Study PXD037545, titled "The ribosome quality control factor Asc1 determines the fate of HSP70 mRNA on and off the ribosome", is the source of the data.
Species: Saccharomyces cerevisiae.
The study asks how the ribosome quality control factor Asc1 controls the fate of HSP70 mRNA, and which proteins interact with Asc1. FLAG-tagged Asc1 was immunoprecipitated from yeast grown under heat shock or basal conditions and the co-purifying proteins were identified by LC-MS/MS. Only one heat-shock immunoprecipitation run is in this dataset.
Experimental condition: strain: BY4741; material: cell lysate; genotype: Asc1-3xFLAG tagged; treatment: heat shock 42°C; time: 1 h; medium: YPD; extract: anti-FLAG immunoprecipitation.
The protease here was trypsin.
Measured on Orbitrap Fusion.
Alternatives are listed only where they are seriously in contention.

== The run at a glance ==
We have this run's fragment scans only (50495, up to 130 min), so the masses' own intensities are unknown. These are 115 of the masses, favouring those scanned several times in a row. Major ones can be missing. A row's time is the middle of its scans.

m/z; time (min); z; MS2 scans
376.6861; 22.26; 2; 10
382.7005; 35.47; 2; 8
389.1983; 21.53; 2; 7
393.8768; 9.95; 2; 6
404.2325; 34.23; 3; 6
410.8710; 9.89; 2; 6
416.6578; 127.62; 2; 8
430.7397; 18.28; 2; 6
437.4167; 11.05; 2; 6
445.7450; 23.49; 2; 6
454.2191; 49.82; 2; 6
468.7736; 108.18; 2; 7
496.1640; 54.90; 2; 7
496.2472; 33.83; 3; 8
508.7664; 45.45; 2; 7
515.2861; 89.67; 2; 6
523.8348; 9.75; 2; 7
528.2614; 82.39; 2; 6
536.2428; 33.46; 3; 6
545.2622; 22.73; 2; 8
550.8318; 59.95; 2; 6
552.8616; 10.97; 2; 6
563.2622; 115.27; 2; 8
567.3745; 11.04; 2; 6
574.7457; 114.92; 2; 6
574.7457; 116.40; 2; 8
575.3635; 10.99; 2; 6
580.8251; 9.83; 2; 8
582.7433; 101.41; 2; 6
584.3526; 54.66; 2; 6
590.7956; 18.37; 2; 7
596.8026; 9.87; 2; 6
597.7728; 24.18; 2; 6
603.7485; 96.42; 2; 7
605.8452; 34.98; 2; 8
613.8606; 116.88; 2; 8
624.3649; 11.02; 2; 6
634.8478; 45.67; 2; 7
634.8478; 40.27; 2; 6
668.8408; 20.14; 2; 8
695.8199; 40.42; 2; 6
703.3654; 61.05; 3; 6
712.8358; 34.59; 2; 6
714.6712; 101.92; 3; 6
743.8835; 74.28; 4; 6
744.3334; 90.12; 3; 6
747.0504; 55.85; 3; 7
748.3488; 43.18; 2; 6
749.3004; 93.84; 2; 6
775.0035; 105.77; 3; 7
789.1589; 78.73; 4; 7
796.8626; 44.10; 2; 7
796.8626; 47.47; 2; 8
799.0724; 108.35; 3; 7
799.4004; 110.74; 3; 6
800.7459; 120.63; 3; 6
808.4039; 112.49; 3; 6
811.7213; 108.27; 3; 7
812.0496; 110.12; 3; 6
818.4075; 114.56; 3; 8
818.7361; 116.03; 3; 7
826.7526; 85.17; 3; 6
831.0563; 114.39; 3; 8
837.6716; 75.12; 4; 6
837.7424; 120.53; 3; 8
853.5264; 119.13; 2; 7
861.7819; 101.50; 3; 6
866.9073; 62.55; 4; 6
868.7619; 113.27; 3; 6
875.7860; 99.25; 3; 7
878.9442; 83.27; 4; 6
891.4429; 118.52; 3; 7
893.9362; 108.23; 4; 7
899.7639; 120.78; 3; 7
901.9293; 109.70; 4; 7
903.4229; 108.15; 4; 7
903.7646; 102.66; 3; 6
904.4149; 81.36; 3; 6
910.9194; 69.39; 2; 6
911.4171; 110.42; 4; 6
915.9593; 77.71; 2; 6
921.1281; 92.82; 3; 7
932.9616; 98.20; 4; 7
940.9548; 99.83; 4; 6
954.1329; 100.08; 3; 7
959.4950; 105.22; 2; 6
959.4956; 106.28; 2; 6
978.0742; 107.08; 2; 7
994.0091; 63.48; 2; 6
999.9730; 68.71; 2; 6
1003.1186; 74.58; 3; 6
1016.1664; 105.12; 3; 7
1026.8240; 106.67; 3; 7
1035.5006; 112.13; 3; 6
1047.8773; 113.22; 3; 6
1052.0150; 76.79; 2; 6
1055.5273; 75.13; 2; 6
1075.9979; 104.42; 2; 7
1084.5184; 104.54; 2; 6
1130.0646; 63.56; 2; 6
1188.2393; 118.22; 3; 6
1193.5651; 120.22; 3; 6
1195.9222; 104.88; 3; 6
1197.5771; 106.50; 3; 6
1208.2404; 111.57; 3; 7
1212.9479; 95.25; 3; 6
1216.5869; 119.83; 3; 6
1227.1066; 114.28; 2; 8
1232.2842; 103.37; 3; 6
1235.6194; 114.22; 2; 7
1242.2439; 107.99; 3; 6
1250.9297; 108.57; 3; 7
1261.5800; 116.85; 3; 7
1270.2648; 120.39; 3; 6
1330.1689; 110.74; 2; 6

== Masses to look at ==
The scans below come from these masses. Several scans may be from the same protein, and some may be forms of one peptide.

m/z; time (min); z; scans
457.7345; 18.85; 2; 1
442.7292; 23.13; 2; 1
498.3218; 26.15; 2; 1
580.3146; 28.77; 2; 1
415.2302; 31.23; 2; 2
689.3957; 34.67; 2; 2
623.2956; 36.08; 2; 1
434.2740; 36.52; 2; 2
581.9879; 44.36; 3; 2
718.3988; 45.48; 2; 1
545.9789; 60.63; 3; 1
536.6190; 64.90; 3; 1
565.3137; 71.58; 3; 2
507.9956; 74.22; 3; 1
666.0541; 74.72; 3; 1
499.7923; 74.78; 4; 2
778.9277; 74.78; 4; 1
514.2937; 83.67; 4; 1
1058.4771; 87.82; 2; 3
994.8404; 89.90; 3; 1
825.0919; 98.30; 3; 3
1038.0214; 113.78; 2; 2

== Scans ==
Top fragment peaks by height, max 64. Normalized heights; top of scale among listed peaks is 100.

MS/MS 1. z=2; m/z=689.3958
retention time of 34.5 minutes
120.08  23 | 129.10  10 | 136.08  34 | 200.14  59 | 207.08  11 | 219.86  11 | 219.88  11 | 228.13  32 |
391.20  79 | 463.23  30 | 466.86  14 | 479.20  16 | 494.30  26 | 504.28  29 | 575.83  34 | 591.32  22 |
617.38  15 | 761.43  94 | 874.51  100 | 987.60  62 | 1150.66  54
Interpreted peaks:
m/z 136.08: immonium Y
m/z 200.14: a2+
m/z 228.13: b2+
m/z 391.20: b3+
m/z 463.23: y5+
m/z 494.30: y10++
m/z 504.28: b4+
m/z 575.83: y11++
m/z 591.32: y6+
m/z 617.38: b5+
m/z 761.43: y8+
m/z 874.51: y9+
m/z 987.60: y10+
m/z 1150.66: y11+
Hits: {"NLYIIAVKGSGSR": 0.99}
Protein: Large ribosomal subunit protein uL14A (RPL23A, P0CX41)

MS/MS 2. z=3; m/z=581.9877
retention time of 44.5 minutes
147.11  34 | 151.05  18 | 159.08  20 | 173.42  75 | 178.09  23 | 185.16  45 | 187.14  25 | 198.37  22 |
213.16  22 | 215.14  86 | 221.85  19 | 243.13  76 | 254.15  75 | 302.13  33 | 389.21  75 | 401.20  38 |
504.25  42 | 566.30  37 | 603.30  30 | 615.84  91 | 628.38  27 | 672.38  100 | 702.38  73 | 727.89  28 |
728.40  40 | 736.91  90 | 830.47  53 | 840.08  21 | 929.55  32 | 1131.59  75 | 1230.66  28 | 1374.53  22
Interpreted peaks:
m/z 147.11: y1+
m/z 159.08: b2+
m/z 185.16: int(IV-CO)
m/z 187.14: int(TI-CO)
m/z 213.16: int(IV)
m/z 215.14: int(TI)
m/z 243.13: int(IE)
m/z 254.15: b3-H2O+
m/z 302.13: int(VSD)
m/z 389.21: y4+
m/z 401.20: b4+
m/z 504.25: y5+
m/z 566.30: y11++
m/z 603.30: y6+
m/z 615.84: y12++
m/z 672.38: y13++
m/z 702.38: y7+
m/z 727.89: y14-H2O++
m/z 728.40: y14-NH3++
m/z 736.91: y14++
m/z 830.47: y8+
m/z 929.55: y9+
m/z 1131.59: y11+
m/z 1230.66: y12+
Hits: {"GTIEIVSDVKVVDAGNK": 0.99}
Protein: Large ribosomal subunit protein uL10 (RPP0, P05317)

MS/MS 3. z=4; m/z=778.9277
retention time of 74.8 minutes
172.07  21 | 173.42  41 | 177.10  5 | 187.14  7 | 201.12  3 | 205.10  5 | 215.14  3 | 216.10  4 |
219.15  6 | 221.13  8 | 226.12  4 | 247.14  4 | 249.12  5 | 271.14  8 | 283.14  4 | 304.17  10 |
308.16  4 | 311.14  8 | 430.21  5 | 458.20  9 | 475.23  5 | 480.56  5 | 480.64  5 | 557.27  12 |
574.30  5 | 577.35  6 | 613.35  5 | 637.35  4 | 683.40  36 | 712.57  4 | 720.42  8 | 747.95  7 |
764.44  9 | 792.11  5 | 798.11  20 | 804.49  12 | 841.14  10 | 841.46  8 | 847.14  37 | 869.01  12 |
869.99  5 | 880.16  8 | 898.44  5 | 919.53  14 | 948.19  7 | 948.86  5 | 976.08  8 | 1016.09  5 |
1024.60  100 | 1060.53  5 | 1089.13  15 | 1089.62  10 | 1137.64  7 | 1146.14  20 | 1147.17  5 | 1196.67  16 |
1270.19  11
Interpreted peaks:
m/z 172.07: b2+
m/z 177.10: int(GF-CO)
m/z 187.14: int(LT-CO)
m/z 205.10: int(GF)
m/z 215.14: int(LT)
m/z 216.10: int(TN)
m/z 219.15: int(FV-CO)
m/z 221.13: int(FT-CO)
m/z 247.14: int(FV)
m/z 249.12: int(FT)
m/z 271.14: b3+
m/z 304.17: int(VGF)
m/z 311.14: b4-NH3+
m/z 458.20: b5-NH3+
m/z 475.23: b5+
m/z 557.27: b6-NH3+
m/z 574.30: b6+
m/z 577.35: y11++
m/z 613.35: y17+++
m/z 683.40: y19+++
m/z 747.95: y14++
m/z 764.44: y21+++
m/z 798.11: y22+++
m/z 804.49: y15++
m/z 847.14: y23+++
m/z 869.01: y16++
m/z 880.16: y24+++
m/z 919.53: y17++
m/z 948.19: y26+++
m/z 976.08: y18++
m/z 1016.09: y19-NH3++
m/z 1024.60: y19++
m/z 1089.13: y20++
m/z 1137.64: y21-NH3++
m/z 1146.14: y21++
m/z 1196.67: y22++
m/z 1270.19: y23++
Hits: {"GNVGFVFTNEPLTEIKNVIVSNRVAAPAR": 0.98}
Protein: Large ribosomal subunit protein uL10 (RPP0, P05317)

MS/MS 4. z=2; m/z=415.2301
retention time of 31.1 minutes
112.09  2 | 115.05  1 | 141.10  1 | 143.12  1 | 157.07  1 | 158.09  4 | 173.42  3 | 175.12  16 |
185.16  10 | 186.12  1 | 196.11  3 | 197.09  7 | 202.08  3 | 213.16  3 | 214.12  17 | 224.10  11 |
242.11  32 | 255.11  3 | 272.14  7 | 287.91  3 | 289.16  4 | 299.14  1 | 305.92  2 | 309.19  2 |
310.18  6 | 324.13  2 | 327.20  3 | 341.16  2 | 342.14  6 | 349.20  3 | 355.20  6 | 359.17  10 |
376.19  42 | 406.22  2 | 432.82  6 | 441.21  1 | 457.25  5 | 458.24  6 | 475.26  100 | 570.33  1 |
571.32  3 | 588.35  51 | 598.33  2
Interpreted peaks:
m/z 112.09: immonium R-NH3
m/z 115.05: a1+
m/z 158.09: y1-NH3+
m/z 175.12: y1+
m/z 185.16: int(VI-CO)
m/z 202.08: int(SN)
m/z 213.16: int(VI)
m/z 214.12: a2+
m/z 224.10: b2-H2O+
m/z 242.11: b2+
m/z 272.14: y2-NH3+
m/z 289.16: y2+
m/z 327.20: a3+
m/z 355.20: b3+
m/z 359.17: y3-NH3+
m/z 376.19: y3+
m/z 406.22: precursor-H2O++
m/z 457.25: y4-H2O+
m/z 458.24: y4-NH3+
m/z 475.26: y4+
m/z 570.33: y5-H2O+
m/z 571.32: y5-NH3+
m/z 588.35: y5+
Hits: {"(+27.99)-NVIVSNR": 0.85}
Protein: Large ribosomal subunit protein uL10 (RPP0, P05317)

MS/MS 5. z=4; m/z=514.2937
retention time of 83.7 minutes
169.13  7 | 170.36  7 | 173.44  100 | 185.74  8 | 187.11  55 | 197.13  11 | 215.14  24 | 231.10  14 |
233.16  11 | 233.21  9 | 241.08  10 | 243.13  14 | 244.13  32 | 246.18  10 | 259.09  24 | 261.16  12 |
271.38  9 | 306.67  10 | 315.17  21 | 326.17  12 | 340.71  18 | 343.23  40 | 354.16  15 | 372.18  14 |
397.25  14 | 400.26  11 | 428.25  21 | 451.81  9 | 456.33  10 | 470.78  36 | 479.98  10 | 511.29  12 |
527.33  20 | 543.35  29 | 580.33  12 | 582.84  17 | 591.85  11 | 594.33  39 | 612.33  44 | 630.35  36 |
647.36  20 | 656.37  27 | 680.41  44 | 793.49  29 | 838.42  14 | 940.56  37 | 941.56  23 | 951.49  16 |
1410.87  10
Interpreted peaks:
m/z 169.13: int(PV-CO)
m/z 197.13: int(PV)
m/z 215.14: int(IT)
m/z 231.10: int(EE-CO)
m/z 233.16: int(IF-CO)
m/z 241.08: int(EE-H2O)
m/z 243.13: int(IE)
m/z 244.13: int(GK(+58.01))
m/z 246.18: y2+
m/z 259.09: int(EE)
m/z 261.16: int(IF)
m/z 306.67: b6-H2O++
m/z 315.17: b3+
m/z 340.71: y6++
m/z 343.23: y3+
m/z 354.16: int(IEE-H2O)
m/z 372.18: int(IEE)
m/z 397.25: y7++
m/z 428.25: b4+
m/z 456.33: y4+
m/z 470.78: y8++
m/z 511.29: b5-H2O+
m/z 527.33: y9++
m/z 543.35: y5+
m/z 582.84: y10-H2O++
m/z 591.85: y10++
m/z 612.33: b6-H2O+
m/z 630.35: b6+
m/z 647.36: y11-H2O++
m/z 656.37: y11++
m/z 680.41: y6+
m/z 793.49: y7+
m/z 940.56: y8+
Hits: {"AGK(+58.01)ITTIEEIFLHSLPVK": 0.70}
Protein: Small ribosomal subunit protein uS5 (RPS2, P25443), if the peptide is right

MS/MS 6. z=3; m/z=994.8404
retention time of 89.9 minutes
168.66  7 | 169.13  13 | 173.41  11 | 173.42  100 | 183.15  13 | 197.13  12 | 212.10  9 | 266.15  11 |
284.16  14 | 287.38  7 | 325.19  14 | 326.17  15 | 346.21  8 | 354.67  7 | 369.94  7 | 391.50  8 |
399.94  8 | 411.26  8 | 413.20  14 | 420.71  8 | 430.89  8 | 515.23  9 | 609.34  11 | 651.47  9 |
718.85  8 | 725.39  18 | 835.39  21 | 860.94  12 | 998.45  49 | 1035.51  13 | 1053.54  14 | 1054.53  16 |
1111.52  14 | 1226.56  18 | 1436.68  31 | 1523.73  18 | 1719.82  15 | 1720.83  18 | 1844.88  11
Interpreted peaks:
m/z 197.13: b2-H2O+
m/z 266.15: int(PVS-H2O)
m/z 284.16: int(PVS)
m/z 325.19: int(PNL)
m/z 326.17: int(PLD)
m/z 346.21: y3+
m/z 413.20: int(SPLD)
m/z 515.23: int(WAEQ)
m/z 718.85: y13++
m/z 725.39: b6+
m/z 835.39: y8+
m/z 998.45: y9+
m/z 1035.51: b9-H2O+
m/z 1053.54: b9+
m/z 1111.52: y10+
m/z 1226.56: y11+
m/z 1436.68: y13+
m/z 1523.73: y14+
m/z 1719.82: y16+
m/z 1720.83: y16+ isotope
Hits: {"LTPNLWAEQPLPVSPLDIYSDEASAQK": 0.90}
Protein: Small ribosomal subunit protein uS5 (RPS2, P25443)

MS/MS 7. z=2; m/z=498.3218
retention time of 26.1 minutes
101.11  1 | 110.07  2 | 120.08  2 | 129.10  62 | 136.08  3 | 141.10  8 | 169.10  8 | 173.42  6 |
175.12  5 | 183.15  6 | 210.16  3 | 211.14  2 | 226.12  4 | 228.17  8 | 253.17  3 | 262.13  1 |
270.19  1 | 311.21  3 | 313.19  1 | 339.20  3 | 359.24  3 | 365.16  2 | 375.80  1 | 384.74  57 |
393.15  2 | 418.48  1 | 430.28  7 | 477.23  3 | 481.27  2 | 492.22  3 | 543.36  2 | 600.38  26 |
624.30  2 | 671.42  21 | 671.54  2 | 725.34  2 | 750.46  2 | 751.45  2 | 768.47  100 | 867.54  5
Interpreted peaks:
m/z 101.11: a1+
m/z 141.10: int(PA-CO)
m/z 169.10: int(PA)
m/z 175.12: y1+
m/z 210.16: b2-H2O+
m/z 211.14: b2-NH3+
m/z 226.12: int(PAG)
m/z 228.17: b2+
m/z 270.19: y2-H2O+
m/z 313.19: int(AGLA)
m/z 339.20: int(PAGL)
m/z 359.24: y3+
m/z 384.74: y8++
m/z 430.28: y4+
m/z 543.36: y5+
m/z 600.38: y6+
m/z 671.42: y7+
m/z 768.47: y8+
m/z 867.54: y9+
Hits: {"KVPAGLAALR": 0.99}
Protein: Eukaryotic translation initiation factor 5B (FUN12, P39730)

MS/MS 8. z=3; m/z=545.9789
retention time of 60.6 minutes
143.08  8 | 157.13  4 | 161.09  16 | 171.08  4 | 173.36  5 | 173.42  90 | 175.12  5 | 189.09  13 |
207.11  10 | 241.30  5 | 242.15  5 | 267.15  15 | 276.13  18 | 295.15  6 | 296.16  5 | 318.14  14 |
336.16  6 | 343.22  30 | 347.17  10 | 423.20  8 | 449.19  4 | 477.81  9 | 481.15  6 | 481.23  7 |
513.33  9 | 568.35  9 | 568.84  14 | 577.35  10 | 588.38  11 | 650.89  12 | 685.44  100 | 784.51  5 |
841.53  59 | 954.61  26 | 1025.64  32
Interpreted peaks:
m/z 161.09: a2+
m/z 171.08: b2-H2O+
m/z 175.12: y1+
m/z 189.09: b2+
m/z 267.15: int(FF-CO)
m/z 276.13: int(FQ)
m/z 295.15: int(FF)
m/z 318.14: b3-H2O+
m/z 336.16: b3+
m/z 343.22: y6++
m/z 347.17: int(FQA)
m/z 423.20: int(FFQ)
m/z 477.81: y9++
m/z 513.33: y10++
m/z 568.35: y11-H2O++
m/z 568.84: y11-NH3++
m/z 577.35: y11++
m/z 588.38: y5+
m/z 650.89: y12++
m/z 685.44: y6+
m/z 784.51: y7+
m/z 841.53: y8+
m/z 954.61: y9+
m/z 1025.64: y10+
Hits: {"TSFFQALGVPTKIAR": 0.99}
Protein: Large ribosomal subunit protein uL10 (RPP0, P05317)

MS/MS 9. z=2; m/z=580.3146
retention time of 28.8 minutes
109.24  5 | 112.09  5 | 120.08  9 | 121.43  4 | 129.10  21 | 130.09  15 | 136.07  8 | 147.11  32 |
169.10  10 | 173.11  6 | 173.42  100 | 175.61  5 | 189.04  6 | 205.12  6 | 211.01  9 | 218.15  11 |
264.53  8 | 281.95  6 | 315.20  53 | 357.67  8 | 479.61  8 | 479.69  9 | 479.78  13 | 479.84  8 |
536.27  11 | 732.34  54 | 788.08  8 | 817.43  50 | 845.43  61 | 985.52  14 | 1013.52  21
Interpreted peaks:
m/z 112.09: immonium R-NH3
m/z 120.08: immonium F
m/z 129.10: y1-H2O+
m/z 130.09: y1-NH3+
m/z 147.11: y1+
m/z 169.10: int(PA)
m/z 218.15: y2+
m/z 315.20: y3+
m/z 357.67: b6-H2O++
m/z 732.34: b6+
m/z 817.43: a7+
m/z 845.43: b7+
m/z 985.52: a9+
m/z 1013.52: b9+
Hits: {"(+27.99)-ATFRNNLPAK": 0.30, "AT(+27.99)FRNNLPAK": 0.05}
Protein: Large ribosomal subunit protein eL33A (RPL33A, P05744) (or a close relative), if the peptide is right

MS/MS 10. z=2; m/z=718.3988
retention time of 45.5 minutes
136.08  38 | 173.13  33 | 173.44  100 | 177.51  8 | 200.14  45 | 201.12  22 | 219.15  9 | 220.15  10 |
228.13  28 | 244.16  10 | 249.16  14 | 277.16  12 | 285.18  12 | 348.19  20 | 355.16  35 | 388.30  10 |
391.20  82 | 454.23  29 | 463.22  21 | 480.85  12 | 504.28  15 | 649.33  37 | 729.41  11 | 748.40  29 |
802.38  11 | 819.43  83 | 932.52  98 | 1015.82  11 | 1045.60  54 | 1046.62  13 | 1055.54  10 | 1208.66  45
Compared with scan 1, the neutral mass is about 58.01 Da heavier. Shared peaks include scan 1's b2+, b3+, b4+ and y5+. Shifted by that mass: scan 1's y6+ to 649.33, y8+ to 819.43, y9+ to 932.52, y10+ to 1045.60, y11+ to 1208.66.
Interpreted peaks:
m/z 136.08: immonium Y
m/z 200.14: a2+
m/z 228.13: b2+
m/z 249.16: int(LY-CO)
m/z 277.16: int(LY)
m/z 391.20: b3+
m/z 463.22: y5+
m/z 504.28: b4+
m/z 649.33: y6+
m/z 748.40: y7+
m/z 819.43: y8+
m/z 932.52: y9+
m/z 1045.60: y10+
m/z 1208.66: y11+
Hits: {"NLYIIAVK(+58.01)GSGSR": 0.75}
Protein: Large ribosomal subunit protein uL14A (RPL23A, P0CX41), if the peptide is right

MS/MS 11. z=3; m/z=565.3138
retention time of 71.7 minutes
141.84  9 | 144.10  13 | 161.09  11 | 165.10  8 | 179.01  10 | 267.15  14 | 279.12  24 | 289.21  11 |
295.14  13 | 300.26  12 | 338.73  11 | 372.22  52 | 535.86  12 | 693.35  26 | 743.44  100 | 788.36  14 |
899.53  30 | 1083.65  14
Interpreted peaks:
m/z 161.09: a2+
m/z 267.15: int(FF-CO)
m/z 295.14: int(FF)
m/z 372.22: y6++
m/z 743.44: y6+
m/z 899.53: y8+
m/z 1083.65: y10+
Hits: {"TSFFQALGVPTK(+58.01)IAR": 0.35}
Protein: Large ribosomal subunit protein uL10 (RPP0, P05317), if the peptide is right

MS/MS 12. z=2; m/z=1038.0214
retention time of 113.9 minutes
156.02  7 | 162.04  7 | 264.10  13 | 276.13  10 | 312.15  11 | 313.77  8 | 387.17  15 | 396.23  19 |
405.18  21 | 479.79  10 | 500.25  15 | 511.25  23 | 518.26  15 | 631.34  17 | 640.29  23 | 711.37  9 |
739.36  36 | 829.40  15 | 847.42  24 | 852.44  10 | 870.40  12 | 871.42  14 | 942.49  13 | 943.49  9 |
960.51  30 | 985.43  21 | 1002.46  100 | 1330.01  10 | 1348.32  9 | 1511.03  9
Interpreted peaks:
m/z 264.10: y2+
m/z 276.13: int(FQ)
m/z 387.17: b3-H2O+
m/z 396.23: int(PGLQ)
m/z 405.18: b3+
m/z 500.25: b4-H2O+
m/z 511.25: int(PGLQD)
m/z 518.26: b4+
m/z 631.34: b5+
m/z 640.29: int(PGLQDE)
m/z 829.40: b7-H2O+
m/z 847.42: b7+
m/z 942.49: b8-H2O+
m/z 943.49: b8-NH3+
m/z 960.51: b8+
m/z 985.43: y9-NH3+
m/z 1002.46: y9+
Hits: {"EFQIIDTLLPGLQDEVMN": 0.90}
Protein: Small ribosomal subunit protein uS5 (RPS2, P25443)

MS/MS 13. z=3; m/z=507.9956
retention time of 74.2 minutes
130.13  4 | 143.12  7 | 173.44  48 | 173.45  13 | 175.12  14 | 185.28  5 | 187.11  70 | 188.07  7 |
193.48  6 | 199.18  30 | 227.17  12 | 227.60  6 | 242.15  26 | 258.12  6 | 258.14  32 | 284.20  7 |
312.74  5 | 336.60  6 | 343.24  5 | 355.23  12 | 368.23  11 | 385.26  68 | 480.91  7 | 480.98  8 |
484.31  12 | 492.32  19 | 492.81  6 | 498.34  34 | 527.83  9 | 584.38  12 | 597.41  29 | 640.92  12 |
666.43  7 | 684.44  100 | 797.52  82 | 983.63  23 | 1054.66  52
Interpreted peaks:
m/z 175.12: y1+
m/z 187.11: int(SV)
m/z 199.18: int(II-CO)
m/z 227.17: int(II)
m/z 242.15: b3+
m/z 258.14: int(AK(+58.01))
m/z 284.20: int(GII)
m/z 355.23: b4+
m/z 368.23: y3-NH3+
m/z 385.26: y3+
m/z 484.31: int(IIAK(+58.01))
m/z 492.32: y8++
m/z 498.34: y4+
m/z 527.83: y9++
m/z 584.38: y10++
m/z 597.41: y5+
m/z 640.92: y11++
m/z 666.43: y6-H2O+
m/z 684.44: y6+
m/z 797.52: y7+
m/z 983.63: y8+
m/z 1054.66: y9+
Hits: {"AGIIIAK(+58.01)LSVIPIR": 0.75}
Protein: Small ribosomal subunit protein uS5 (RPS2, P25443), if the peptide is right

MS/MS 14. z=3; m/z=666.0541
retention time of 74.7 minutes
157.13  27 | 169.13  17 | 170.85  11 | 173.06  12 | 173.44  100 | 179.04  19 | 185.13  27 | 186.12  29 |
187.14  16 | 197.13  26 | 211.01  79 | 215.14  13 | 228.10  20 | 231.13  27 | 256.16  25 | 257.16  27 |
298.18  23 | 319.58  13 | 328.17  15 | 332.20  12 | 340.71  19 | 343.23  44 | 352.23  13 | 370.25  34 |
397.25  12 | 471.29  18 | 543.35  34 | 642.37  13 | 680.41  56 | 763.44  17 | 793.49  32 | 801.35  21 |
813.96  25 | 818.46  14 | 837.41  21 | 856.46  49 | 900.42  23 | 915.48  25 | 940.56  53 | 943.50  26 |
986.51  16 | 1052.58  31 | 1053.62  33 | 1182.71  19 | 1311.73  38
Interpreted peaks:
m/z 169.13: int(PV-CO)
m/z 186.12: int(GK)
m/z 187.14: int(IT-CO)
m/z 197.13: int(PV)
m/z 215.14: int(IT)
m/z 257.16: b3+
m/z 298.18: int(SLP)
m/z 332.20: y6-NH3++
m/z 340.71: y6++
m/z 343.23: y3+
m/z 352.23: b4-H2O+
m/z 370.25: b4+
m/z 397.25: y7++
m/z 471.29: b5+
m/z 543.35: y5+
m/z 680.41: y6+
m/z 763.44: y13++
m/z 793.49: y7+
m/z 813.96: y14++
m/z 818.46: b15-H2O++
m/z 940.56: y8+
m/z 943.50: b9+
m/z 1182.71: y10+
m/z 1311.73: y11+
Hits: {"AGKITTIEEIFLHSLPVK": 0.99}
Protein: Small ribosomal subunit protein uS5 (RPS2, P25443)

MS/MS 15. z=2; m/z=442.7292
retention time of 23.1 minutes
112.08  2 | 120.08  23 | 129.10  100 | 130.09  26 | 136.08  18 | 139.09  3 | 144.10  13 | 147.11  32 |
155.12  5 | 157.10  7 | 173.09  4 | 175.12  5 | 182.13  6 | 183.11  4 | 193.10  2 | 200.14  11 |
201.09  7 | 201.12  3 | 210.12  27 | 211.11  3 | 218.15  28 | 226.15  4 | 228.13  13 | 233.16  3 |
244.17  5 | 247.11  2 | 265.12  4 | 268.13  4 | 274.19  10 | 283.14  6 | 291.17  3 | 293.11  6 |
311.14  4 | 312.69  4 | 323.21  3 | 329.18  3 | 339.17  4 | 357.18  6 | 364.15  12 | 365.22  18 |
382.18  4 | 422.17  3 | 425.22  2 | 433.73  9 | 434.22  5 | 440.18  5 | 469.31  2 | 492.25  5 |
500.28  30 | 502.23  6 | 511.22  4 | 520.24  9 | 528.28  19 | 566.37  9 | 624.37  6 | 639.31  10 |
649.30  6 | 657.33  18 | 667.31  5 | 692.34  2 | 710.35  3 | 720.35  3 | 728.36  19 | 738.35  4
Interpreted peaks:
m/z 120.08: immonium F
m/z 129.10: a1+
m/z 130.09: y1-NH3+
m/z 136.08: immonium Y
m/z 147.11: y1+
m/z 157.10: b1+
m/z 173.09: int(AE-CO)
m/z 200.14: a2+
m/z 201.09: int(AE)
m/z 201.12: y2-NH3+
m/z 210.12: b2-H2O+
m/z 211.11: b2-NH3+
m/z 218.15: y2+
m/z 228.13: b2+
m/z 265.12: int(EY-CO)
m/z 283.14: int(YF-CO)
m/z 293.11: int(EY)
m/z 311.14: int(YF)
m/z 329.18: a3+
m/z 339.17: b3-H2O+
m/z 357.18: b3+
m/z 364.15: int(AEY)
m/z 365.22: y3+
m/z 382.18: int(YFA)
m/z 422.17: int(EYF-H2O)
m/z 433.73: precursor-H2O++
m/z 440.18: int(EYF)
m/z 492.25: a4+
m/z 502.23: b4-H2O+
m/z 511.22: int(AEYF)
m/z 520.24: b4+
m/z 528.28: y4+
m/z 639.31: y5-H2O+
m/z 649.30: b5-H2O+
m/z 657.33: y5+
m/z 667.31: b5+
m/z 710.35: y6-H2O+
m/z 728.36: y6+
m/z 738.35: b6+
Hits: {"(+27.99)-KAEYFAK": 0.90}
Protein: Large ribosomal subunit protein uL10 (RPP0, P05317)

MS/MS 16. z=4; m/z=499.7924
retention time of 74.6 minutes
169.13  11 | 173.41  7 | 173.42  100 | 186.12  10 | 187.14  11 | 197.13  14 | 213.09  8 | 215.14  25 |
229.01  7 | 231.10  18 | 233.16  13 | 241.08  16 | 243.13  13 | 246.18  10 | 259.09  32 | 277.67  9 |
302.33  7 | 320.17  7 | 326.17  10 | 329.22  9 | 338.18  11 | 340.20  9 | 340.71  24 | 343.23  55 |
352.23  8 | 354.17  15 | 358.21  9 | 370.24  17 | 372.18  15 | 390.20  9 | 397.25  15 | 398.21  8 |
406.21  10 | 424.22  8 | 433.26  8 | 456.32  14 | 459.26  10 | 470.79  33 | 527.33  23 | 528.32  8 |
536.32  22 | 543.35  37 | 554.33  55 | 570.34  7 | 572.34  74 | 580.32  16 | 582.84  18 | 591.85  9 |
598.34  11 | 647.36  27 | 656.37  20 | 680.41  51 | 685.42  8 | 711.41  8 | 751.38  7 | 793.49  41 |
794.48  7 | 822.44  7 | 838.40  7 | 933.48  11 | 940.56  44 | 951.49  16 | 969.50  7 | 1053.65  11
The same neutral mass as scan 14, in a different charge state and at about the same time. Shared peaks include that scan's b4+, y3+, y5+, y6+, y6++, y7+, y7++ and y8+.
Interpreted peaks:
m/z 169.13: int(PV-CO)
m/z 186.12: int(GK)
m/z 187.14: int(IT-CO)
m/z 197.13: int(PV)
m/z 215.14: int(IT)
m/z 231.10: int(EE-CO)
m/z 241.08: int(EE-H2O)
m/z 243.13: int(IE)
m/z 246.18: y2+
m/z 259.09: int(EE)
m/z 277.67: b6-H2O++
m/z 320.17: int(LHS-H2O)
m/z 338.18: int(LHS)
m/z 340.71: y6++
m/z 343.23: y3+
m/z 352.23: b4-H2O+
m/z 354.17: int(IEE-H2O)
m/z 370.24: b4+
m/z 372.18: int(IEE)
m/z 390.20: int(EIF)
m/z 397.25: y7++
m/z 456.32: y4+
m/z 470.79: y8++
m/z 527.33: y9++
m/z 543.35: y5+
m/z 554.33: b6-H2O+
m/z 572.34: b6+
m/z 582.84: y10-H2O++
m/z 591.85: y10++
m/z 647.36: y11-H2O++
m/z 656.37: y11++
m/z 680.41: y6+
m/z 685.42: b7+
m/z 793.49: y7+
m/z 940.56: y8+
m/z 1053.65: y9+
Hits: {"AGKITTIEEIFLHSLPVK": 0.99}
Protein: Small ribosomal subunit protein uS5 (RPS2, P25443)

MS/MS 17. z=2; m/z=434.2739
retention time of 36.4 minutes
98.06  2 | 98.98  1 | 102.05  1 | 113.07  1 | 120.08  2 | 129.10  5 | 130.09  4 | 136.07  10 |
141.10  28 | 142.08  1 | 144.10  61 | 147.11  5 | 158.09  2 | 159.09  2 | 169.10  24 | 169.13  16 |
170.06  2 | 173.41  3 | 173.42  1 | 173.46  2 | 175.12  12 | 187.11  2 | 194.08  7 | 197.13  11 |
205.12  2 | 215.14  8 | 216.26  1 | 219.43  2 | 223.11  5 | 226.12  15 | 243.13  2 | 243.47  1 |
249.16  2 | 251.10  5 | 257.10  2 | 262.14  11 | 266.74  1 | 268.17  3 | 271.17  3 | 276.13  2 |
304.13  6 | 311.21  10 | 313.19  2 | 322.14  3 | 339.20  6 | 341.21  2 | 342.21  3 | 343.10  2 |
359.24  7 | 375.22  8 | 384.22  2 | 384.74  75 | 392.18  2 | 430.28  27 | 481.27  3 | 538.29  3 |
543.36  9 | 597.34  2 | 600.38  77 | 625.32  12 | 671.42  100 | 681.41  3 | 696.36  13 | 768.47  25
Compared with scan 7, this peptide measures about 128.10 Da lighter. The peaks in common include scan 7's y1+, y3+, y4+, y5+, y6+, y7+, y8+ and y8++.
Interpreted peaks:
m/z 141.10: int(PA-CO)
m/z 158.09: y1-NH3+
m/z 169.10: int(PA)
m/z 169.13: a2+
m/z 175.12: y1+
m/z 197.13: b2+
m/z 226.12: int(PAG)
m/z 268.17: b3+
m/z 271.17: y2-NH3+
m/z 313.19: int(AGLA)
m/z 339.20: int(PAGL)
m/z 342.21: y3-NH3+
m/z 359.24: y3+
m/z 384.74: y8++
m/z 430.28: y4+
m/z 543.36: y5+
m/z 600.38: y6+
m/z 671.42: y7+
m/z 768.47: y8+
Hits: {"VPAGLAALR": 0.99}
Protein: Eukaryotic translation initiation factor 5B (FUN12, P39730)

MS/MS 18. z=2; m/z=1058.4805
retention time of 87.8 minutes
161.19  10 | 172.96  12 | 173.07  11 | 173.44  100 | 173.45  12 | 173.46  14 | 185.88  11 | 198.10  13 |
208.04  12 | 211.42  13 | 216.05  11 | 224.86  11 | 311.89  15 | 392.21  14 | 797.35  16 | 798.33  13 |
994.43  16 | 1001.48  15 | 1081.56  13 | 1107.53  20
Interpreted peaks: none
Hits: unidentified

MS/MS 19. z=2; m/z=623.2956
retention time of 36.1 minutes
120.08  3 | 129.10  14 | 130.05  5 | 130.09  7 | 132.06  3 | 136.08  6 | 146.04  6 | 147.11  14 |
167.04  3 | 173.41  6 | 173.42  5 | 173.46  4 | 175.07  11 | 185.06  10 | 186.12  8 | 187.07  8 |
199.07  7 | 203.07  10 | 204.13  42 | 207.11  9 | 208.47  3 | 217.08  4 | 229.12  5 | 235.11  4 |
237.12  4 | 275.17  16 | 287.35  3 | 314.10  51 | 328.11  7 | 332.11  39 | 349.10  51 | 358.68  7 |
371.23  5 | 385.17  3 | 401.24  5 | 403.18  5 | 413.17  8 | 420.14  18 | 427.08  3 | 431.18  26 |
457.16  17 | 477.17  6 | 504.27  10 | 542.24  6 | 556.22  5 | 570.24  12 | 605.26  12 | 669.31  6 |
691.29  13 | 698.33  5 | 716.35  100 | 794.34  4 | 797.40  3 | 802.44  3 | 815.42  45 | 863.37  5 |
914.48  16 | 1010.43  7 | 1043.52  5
Interpreted peaks:
m/z 129.10: y1-H2O+
m/z 130.09: y1-NH3+
m/z 147.11: y1+
m/z 175.07: a2+
m/z 185.06: b2-H2O+
m/z 199.07: int(SE-H2O)
m/z 203.07: b2+
m/z 217.08: int(SE)
m/z 229.12: int(EV)
m/z 314.10: b3-H2O+
m/z 328.11: int(PDD)
m/z 332.11: b3+
m/z 358.68: y6++
m/z 371.23: y3-H2O+
m/z 403.18: a4+
m/z 413.17: b4-H2O+
m/z 431.18: b4+
m/z 457.16: int(PDDE)
m/z 504.27: y4+
m/z 570.24: int(PDDEL)
m/z 698.33: y6-H2O+
m/z 716.35: y6+
m/z 797.40: y7-H2O+
m/z 815.42: y7+
m/z 914.48: y8+
m/z 1043.52: y9+
Hits: {"DSEVVPDDELK": 0.99}
Protein: Eukaryotic translation initiation factor 5B (FUN12, P39730)

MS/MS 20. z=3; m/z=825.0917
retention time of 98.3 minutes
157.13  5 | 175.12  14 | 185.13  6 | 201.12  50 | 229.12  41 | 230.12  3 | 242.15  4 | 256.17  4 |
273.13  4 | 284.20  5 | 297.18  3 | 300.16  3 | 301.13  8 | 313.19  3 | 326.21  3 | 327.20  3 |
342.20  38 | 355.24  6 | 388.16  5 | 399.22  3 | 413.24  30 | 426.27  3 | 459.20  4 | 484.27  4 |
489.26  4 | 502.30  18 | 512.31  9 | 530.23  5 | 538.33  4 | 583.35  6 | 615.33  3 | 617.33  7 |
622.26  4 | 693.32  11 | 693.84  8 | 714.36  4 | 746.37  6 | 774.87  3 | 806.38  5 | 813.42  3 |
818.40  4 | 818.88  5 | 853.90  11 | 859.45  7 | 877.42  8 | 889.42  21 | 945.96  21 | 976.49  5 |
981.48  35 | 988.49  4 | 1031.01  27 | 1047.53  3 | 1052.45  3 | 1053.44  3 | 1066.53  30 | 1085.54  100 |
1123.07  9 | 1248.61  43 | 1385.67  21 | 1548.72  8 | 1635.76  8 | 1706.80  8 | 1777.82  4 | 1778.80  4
Interpreted peaks:
m/z 157.13: int(LA-CO)
m/z 175.12: y1+
m/z 185.13: int(LA)
m/z 201.12: a2+
m/z 229.12: b2+
m/z 242.15: int(AVA)
m/z 256.17: int(AIA)
m/z 273.13: int(YH-CO)
m/z 284.20: int(LAV)
m/z 301.13: int(YH)
m/z 327.20: int(AIAA)
m/z 342.20: b3+
m/z 355.24: int(LAVA)
m/z 388.16: int(SYH)
m/z 413.24: b4+
m/z 459.20: int(ASYH)
m/z 502.30: y4+
m/z 512.31: b5+
m/z 583.35: b6+
m/z 617.33: y5+
m/z 746.37: y6+
m/z 774.87: y12++
m/z 853.90: y14++
m/z 859.45: y7+
m/z 889.42: y15++
m/z 945.96: y16++
m/z 981.48: y17++
m/z 988.49: y8+
m/z 1031.01: y18++
m/z 1066.53: y19++
m/z 1085.54: y9+
m/z 1123.07: y20++
m/z 1248.61: y10+
m/z 1385.67: y11+
m/z 1548.72: y12+
m/z 1635.76: y13+
m/z 1706.80: y14+
m/z 1777.82: y15+
Hits: {"DLLAVAIAASYHYPEIEDLVDR": 0.99}
Protein: Large ribosomal subunit protein uL10 (RPP0, P05317)

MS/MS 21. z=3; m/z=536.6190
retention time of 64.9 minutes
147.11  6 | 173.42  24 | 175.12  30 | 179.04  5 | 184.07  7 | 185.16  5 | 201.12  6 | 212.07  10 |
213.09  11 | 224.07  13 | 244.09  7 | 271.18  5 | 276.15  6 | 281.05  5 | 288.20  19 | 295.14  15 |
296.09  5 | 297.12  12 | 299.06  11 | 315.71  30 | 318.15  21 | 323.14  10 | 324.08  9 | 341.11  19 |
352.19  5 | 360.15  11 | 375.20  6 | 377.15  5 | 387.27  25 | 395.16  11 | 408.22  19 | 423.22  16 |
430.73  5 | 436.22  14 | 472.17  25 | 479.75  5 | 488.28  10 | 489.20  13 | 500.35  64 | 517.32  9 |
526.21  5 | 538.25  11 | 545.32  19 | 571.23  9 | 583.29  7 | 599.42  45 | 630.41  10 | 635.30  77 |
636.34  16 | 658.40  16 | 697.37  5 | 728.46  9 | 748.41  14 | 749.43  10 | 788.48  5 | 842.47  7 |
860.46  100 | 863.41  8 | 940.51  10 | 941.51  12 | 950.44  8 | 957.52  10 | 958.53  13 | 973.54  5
Interpreted peaks:
m/z 147.11: y1+
m/z 276.15: y2+
m/z 318.15: y5++
m/z 360.15: int(PDF)
m/z 423.22: y3+
m/z 430.73: b8++
m/z 489.20: int(PDFE)
m/z 517.32: a5+
m/z 538.25: y4+
m/z 545.32: b5+
m/z 630.41: a6+
m/z 635.30: y5+
m/z 658.40: b6+
m/z 860.46: b8+
m/z 863.41: y7+
m/z 950.44: y8+
m/z 973.54: b9+
Hits: {"AIRGFLSDLPDFEK": 0.99}
Protein: Large ribosomal subunit protein uL10 (RPP0, P05317)

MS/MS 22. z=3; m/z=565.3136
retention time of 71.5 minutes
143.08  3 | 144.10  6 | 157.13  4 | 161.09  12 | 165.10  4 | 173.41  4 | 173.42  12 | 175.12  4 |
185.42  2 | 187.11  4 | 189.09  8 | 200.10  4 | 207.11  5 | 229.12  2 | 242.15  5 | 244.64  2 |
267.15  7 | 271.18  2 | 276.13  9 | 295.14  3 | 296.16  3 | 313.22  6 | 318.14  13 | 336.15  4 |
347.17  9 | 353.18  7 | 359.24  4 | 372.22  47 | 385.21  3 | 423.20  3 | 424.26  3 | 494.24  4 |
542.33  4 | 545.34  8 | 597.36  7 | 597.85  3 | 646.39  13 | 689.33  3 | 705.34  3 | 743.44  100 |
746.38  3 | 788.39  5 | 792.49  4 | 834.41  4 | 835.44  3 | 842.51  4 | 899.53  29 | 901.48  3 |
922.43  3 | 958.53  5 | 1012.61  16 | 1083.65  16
Against scan 8, the neutral mass is about 58.00 Da heavier. Recurring here: scan 8's b2+, b3+ and y1+. Shifted by that mass, divided by the ion's charge: scan 8's y5+ to 646.39, y6+ to 743.44, y6++ to 372.22, y7+ to 842.51, y8+ to 899.53.
Interpreted peaks:
m/z 161.09: a2+
m/z 175.12: y1+
m/z 189.09: b2+
m/z 200.10: int(QA)
m/z 242.15: int(ALG)
m/z 267.15: int(FF-CO)
m/z 276.13: int(FQ)
m/z 295.14: int(FF)
m/z 318.14: b3-H2O+
m/z 336.15: b3+
m/z 347.17: int(FQA)
m/z 359.24: y3+
m/z 372.22: y6++
m/z 385.21: int(PTK(+58.01))
m/z 423.20: int(FFQ)
m/z 494.24: int(FFQA)
m/z 542.33: y10++
m/z 545.34: y4+
m/z 597.36: y11-H2O++
m/z 597.85: y11-NH3++
m/z 646.39: y5+
m/z 743.44: y6+
m/z 834.41: b8-H2O+
m/z 842.51: y7+
m/z 899.53: y8+
m/z 1012.61: y9+
m/z 1083.65: y10+
Hits: {"TSFFQALGVPTK(+58.01)IAR": 0.75}
Protein: Large ribosomal subunit protein uL10 (RPP0, P05317), if the peptide is right

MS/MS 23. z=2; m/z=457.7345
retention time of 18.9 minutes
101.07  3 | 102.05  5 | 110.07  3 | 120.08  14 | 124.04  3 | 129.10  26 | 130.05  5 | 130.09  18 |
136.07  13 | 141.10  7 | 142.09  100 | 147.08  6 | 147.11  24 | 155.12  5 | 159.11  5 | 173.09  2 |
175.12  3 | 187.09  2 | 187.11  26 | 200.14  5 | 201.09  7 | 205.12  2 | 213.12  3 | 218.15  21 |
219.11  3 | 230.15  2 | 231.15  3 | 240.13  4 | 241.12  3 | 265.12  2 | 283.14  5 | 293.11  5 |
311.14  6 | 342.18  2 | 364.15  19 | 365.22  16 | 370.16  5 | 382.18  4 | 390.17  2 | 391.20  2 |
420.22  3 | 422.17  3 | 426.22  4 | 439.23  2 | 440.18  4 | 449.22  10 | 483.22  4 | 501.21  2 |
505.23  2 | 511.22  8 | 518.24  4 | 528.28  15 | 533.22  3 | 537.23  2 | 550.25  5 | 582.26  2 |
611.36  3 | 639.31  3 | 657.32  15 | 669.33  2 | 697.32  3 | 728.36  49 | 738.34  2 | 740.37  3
Relative to scan 15, the neutral mass is about 30.01 Da heavier. The peaks in common include that scan's y1+, y2+, y3+, y4+, y5+ and y6+. Shifted by that mass: that scan's b4+ to 550.25, b5+ to 697.32.
Interpreted peaks:
m/z 102.05: immonium E
m/z 120.08: immonium F
m/z 129.10: y1-H2O+
m/z 130.09: y1-NH3+
m/z 136.07: immonium Y
m/z 147.11: y1+
m/z 159.11: a1+
m/z 173.09: int(AE-CO)
m/z 200.14: y2-H2O+
m/z 201.09: int(AE)
m/z 218.15: y2+
m/z 219.11: int(FA)
m/z 230.15: a2+
m/z 240.13: b2-H2O+
m/z 241.12: b2-NH3+
m/z 265.12: int(EY-CO)
m/z 283.14: int(YF-CO)
m/z 293.11: int(EY)
m/z 311.14: int(YF)
m/z 364.15: int(AEY)
m/z 365.22: y3+
m/z 370.16: b3-NH3+
m/z 382.18: int(YFA)
m/z 422.17: int(EYF-H2O)
m/z 440.18: int(EYF)
m/z 449.22: precursor-NH3++
m/z 511.22: int(AEYF)
m/z 528.28: y4+
m/z 533.22: b4-NH3+
m/z 550.25: b4+
m/z 639.31: y5-H2O+
m/z 657.32: y5+
m/z 697.32: b5+
m/z 728.36: y6+
Hits: {"K(+58.01)AEYFAK": 0.75}
Protein: Large ribosomal subunit protein uL10 (RPP0, P05317), if the peptide is right

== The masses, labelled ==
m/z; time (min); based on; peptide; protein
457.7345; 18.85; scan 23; K(+58.01)AEYFAK (uncertain); RPP0, if the peptide is right
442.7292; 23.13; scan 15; (+27.99)-KAEYFAK; RPP0
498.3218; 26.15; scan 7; KVPAGLAALR; FUN12
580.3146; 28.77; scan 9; (+27.99)-ATFRNNLPAK (only a guess); RPL33A (or a close relative), if the peptide is right
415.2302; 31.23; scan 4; (+27.99)-NVIVSNR; RPP0
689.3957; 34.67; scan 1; NLYIIAVKGSGSR; RPL23A
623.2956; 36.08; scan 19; DSEVVPDDELK; FUN12
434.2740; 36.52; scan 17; VPAGLAALR; FUN12
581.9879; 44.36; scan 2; GTIEIVSDVKVVDAGNK; RPP0
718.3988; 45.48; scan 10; NLYIIAVK(+58.01)GSGSR (uncertain); RPL23A, if the peptide is right
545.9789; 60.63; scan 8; TSFFQALGVPTKIAR; RPP0
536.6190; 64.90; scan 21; AIRGFLSDLPDFEK; RPP0
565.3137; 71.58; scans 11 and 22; TSFFQALGVPTK(+58.01)IAR (uncertain); RPP0, if the peptide is right
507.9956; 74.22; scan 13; AGIIIAK(+58.01)LSVIPIR (uncertain); RPS2, if the peptide is right
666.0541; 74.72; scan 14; AGKITTIEEIFLHSLPVK; RPS2
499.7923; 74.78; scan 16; AGKITTIEEIFLHSLPVK; RPS2
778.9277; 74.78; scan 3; GNVGFVFTNEPLTEIKNVIVSNRVAAPAR; RPP0
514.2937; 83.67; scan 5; AGK(+58.01)ITTIEEIFLHSLPVK (uncertain); RPS2, if the peptide is right
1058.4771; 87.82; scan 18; unknown; -
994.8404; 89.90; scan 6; LTPNLWAEQPLPVSPLDIYSDEASAQK; RPS2
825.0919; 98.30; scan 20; DLLAVAIAASYHYPEIEDLVDR; RPP0
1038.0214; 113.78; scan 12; EFQIIDTLLPGLQDEVMN; RPS2

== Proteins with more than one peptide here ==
- Scans 2, 3, 4, 8, 15, 20 and 21: 7 peptides of Large ribosomal subunit protein uL10 (RPP0, P05317). These scans cover residues 8-14, 62-75, 82-110, 133-164 and 245-266 of its 312 residues. Scans 11, 22 and 23 may belong here too.
- Scans 6, 12, 14 and 16: 3 peptides of Small ribosomal subunit protein uS5 (RPS2, P25443). These scans cover residues 47-82 and 225-251 of its 254 residues. Scans 5 and 13 may belong here too.
- Scans 7, 17 and 19: 3 peptides of Eukaryotic translation initiation factor 5B (FUN12, P39730). These scans cover residues 165-174 and 304-314 of its 1002 residues.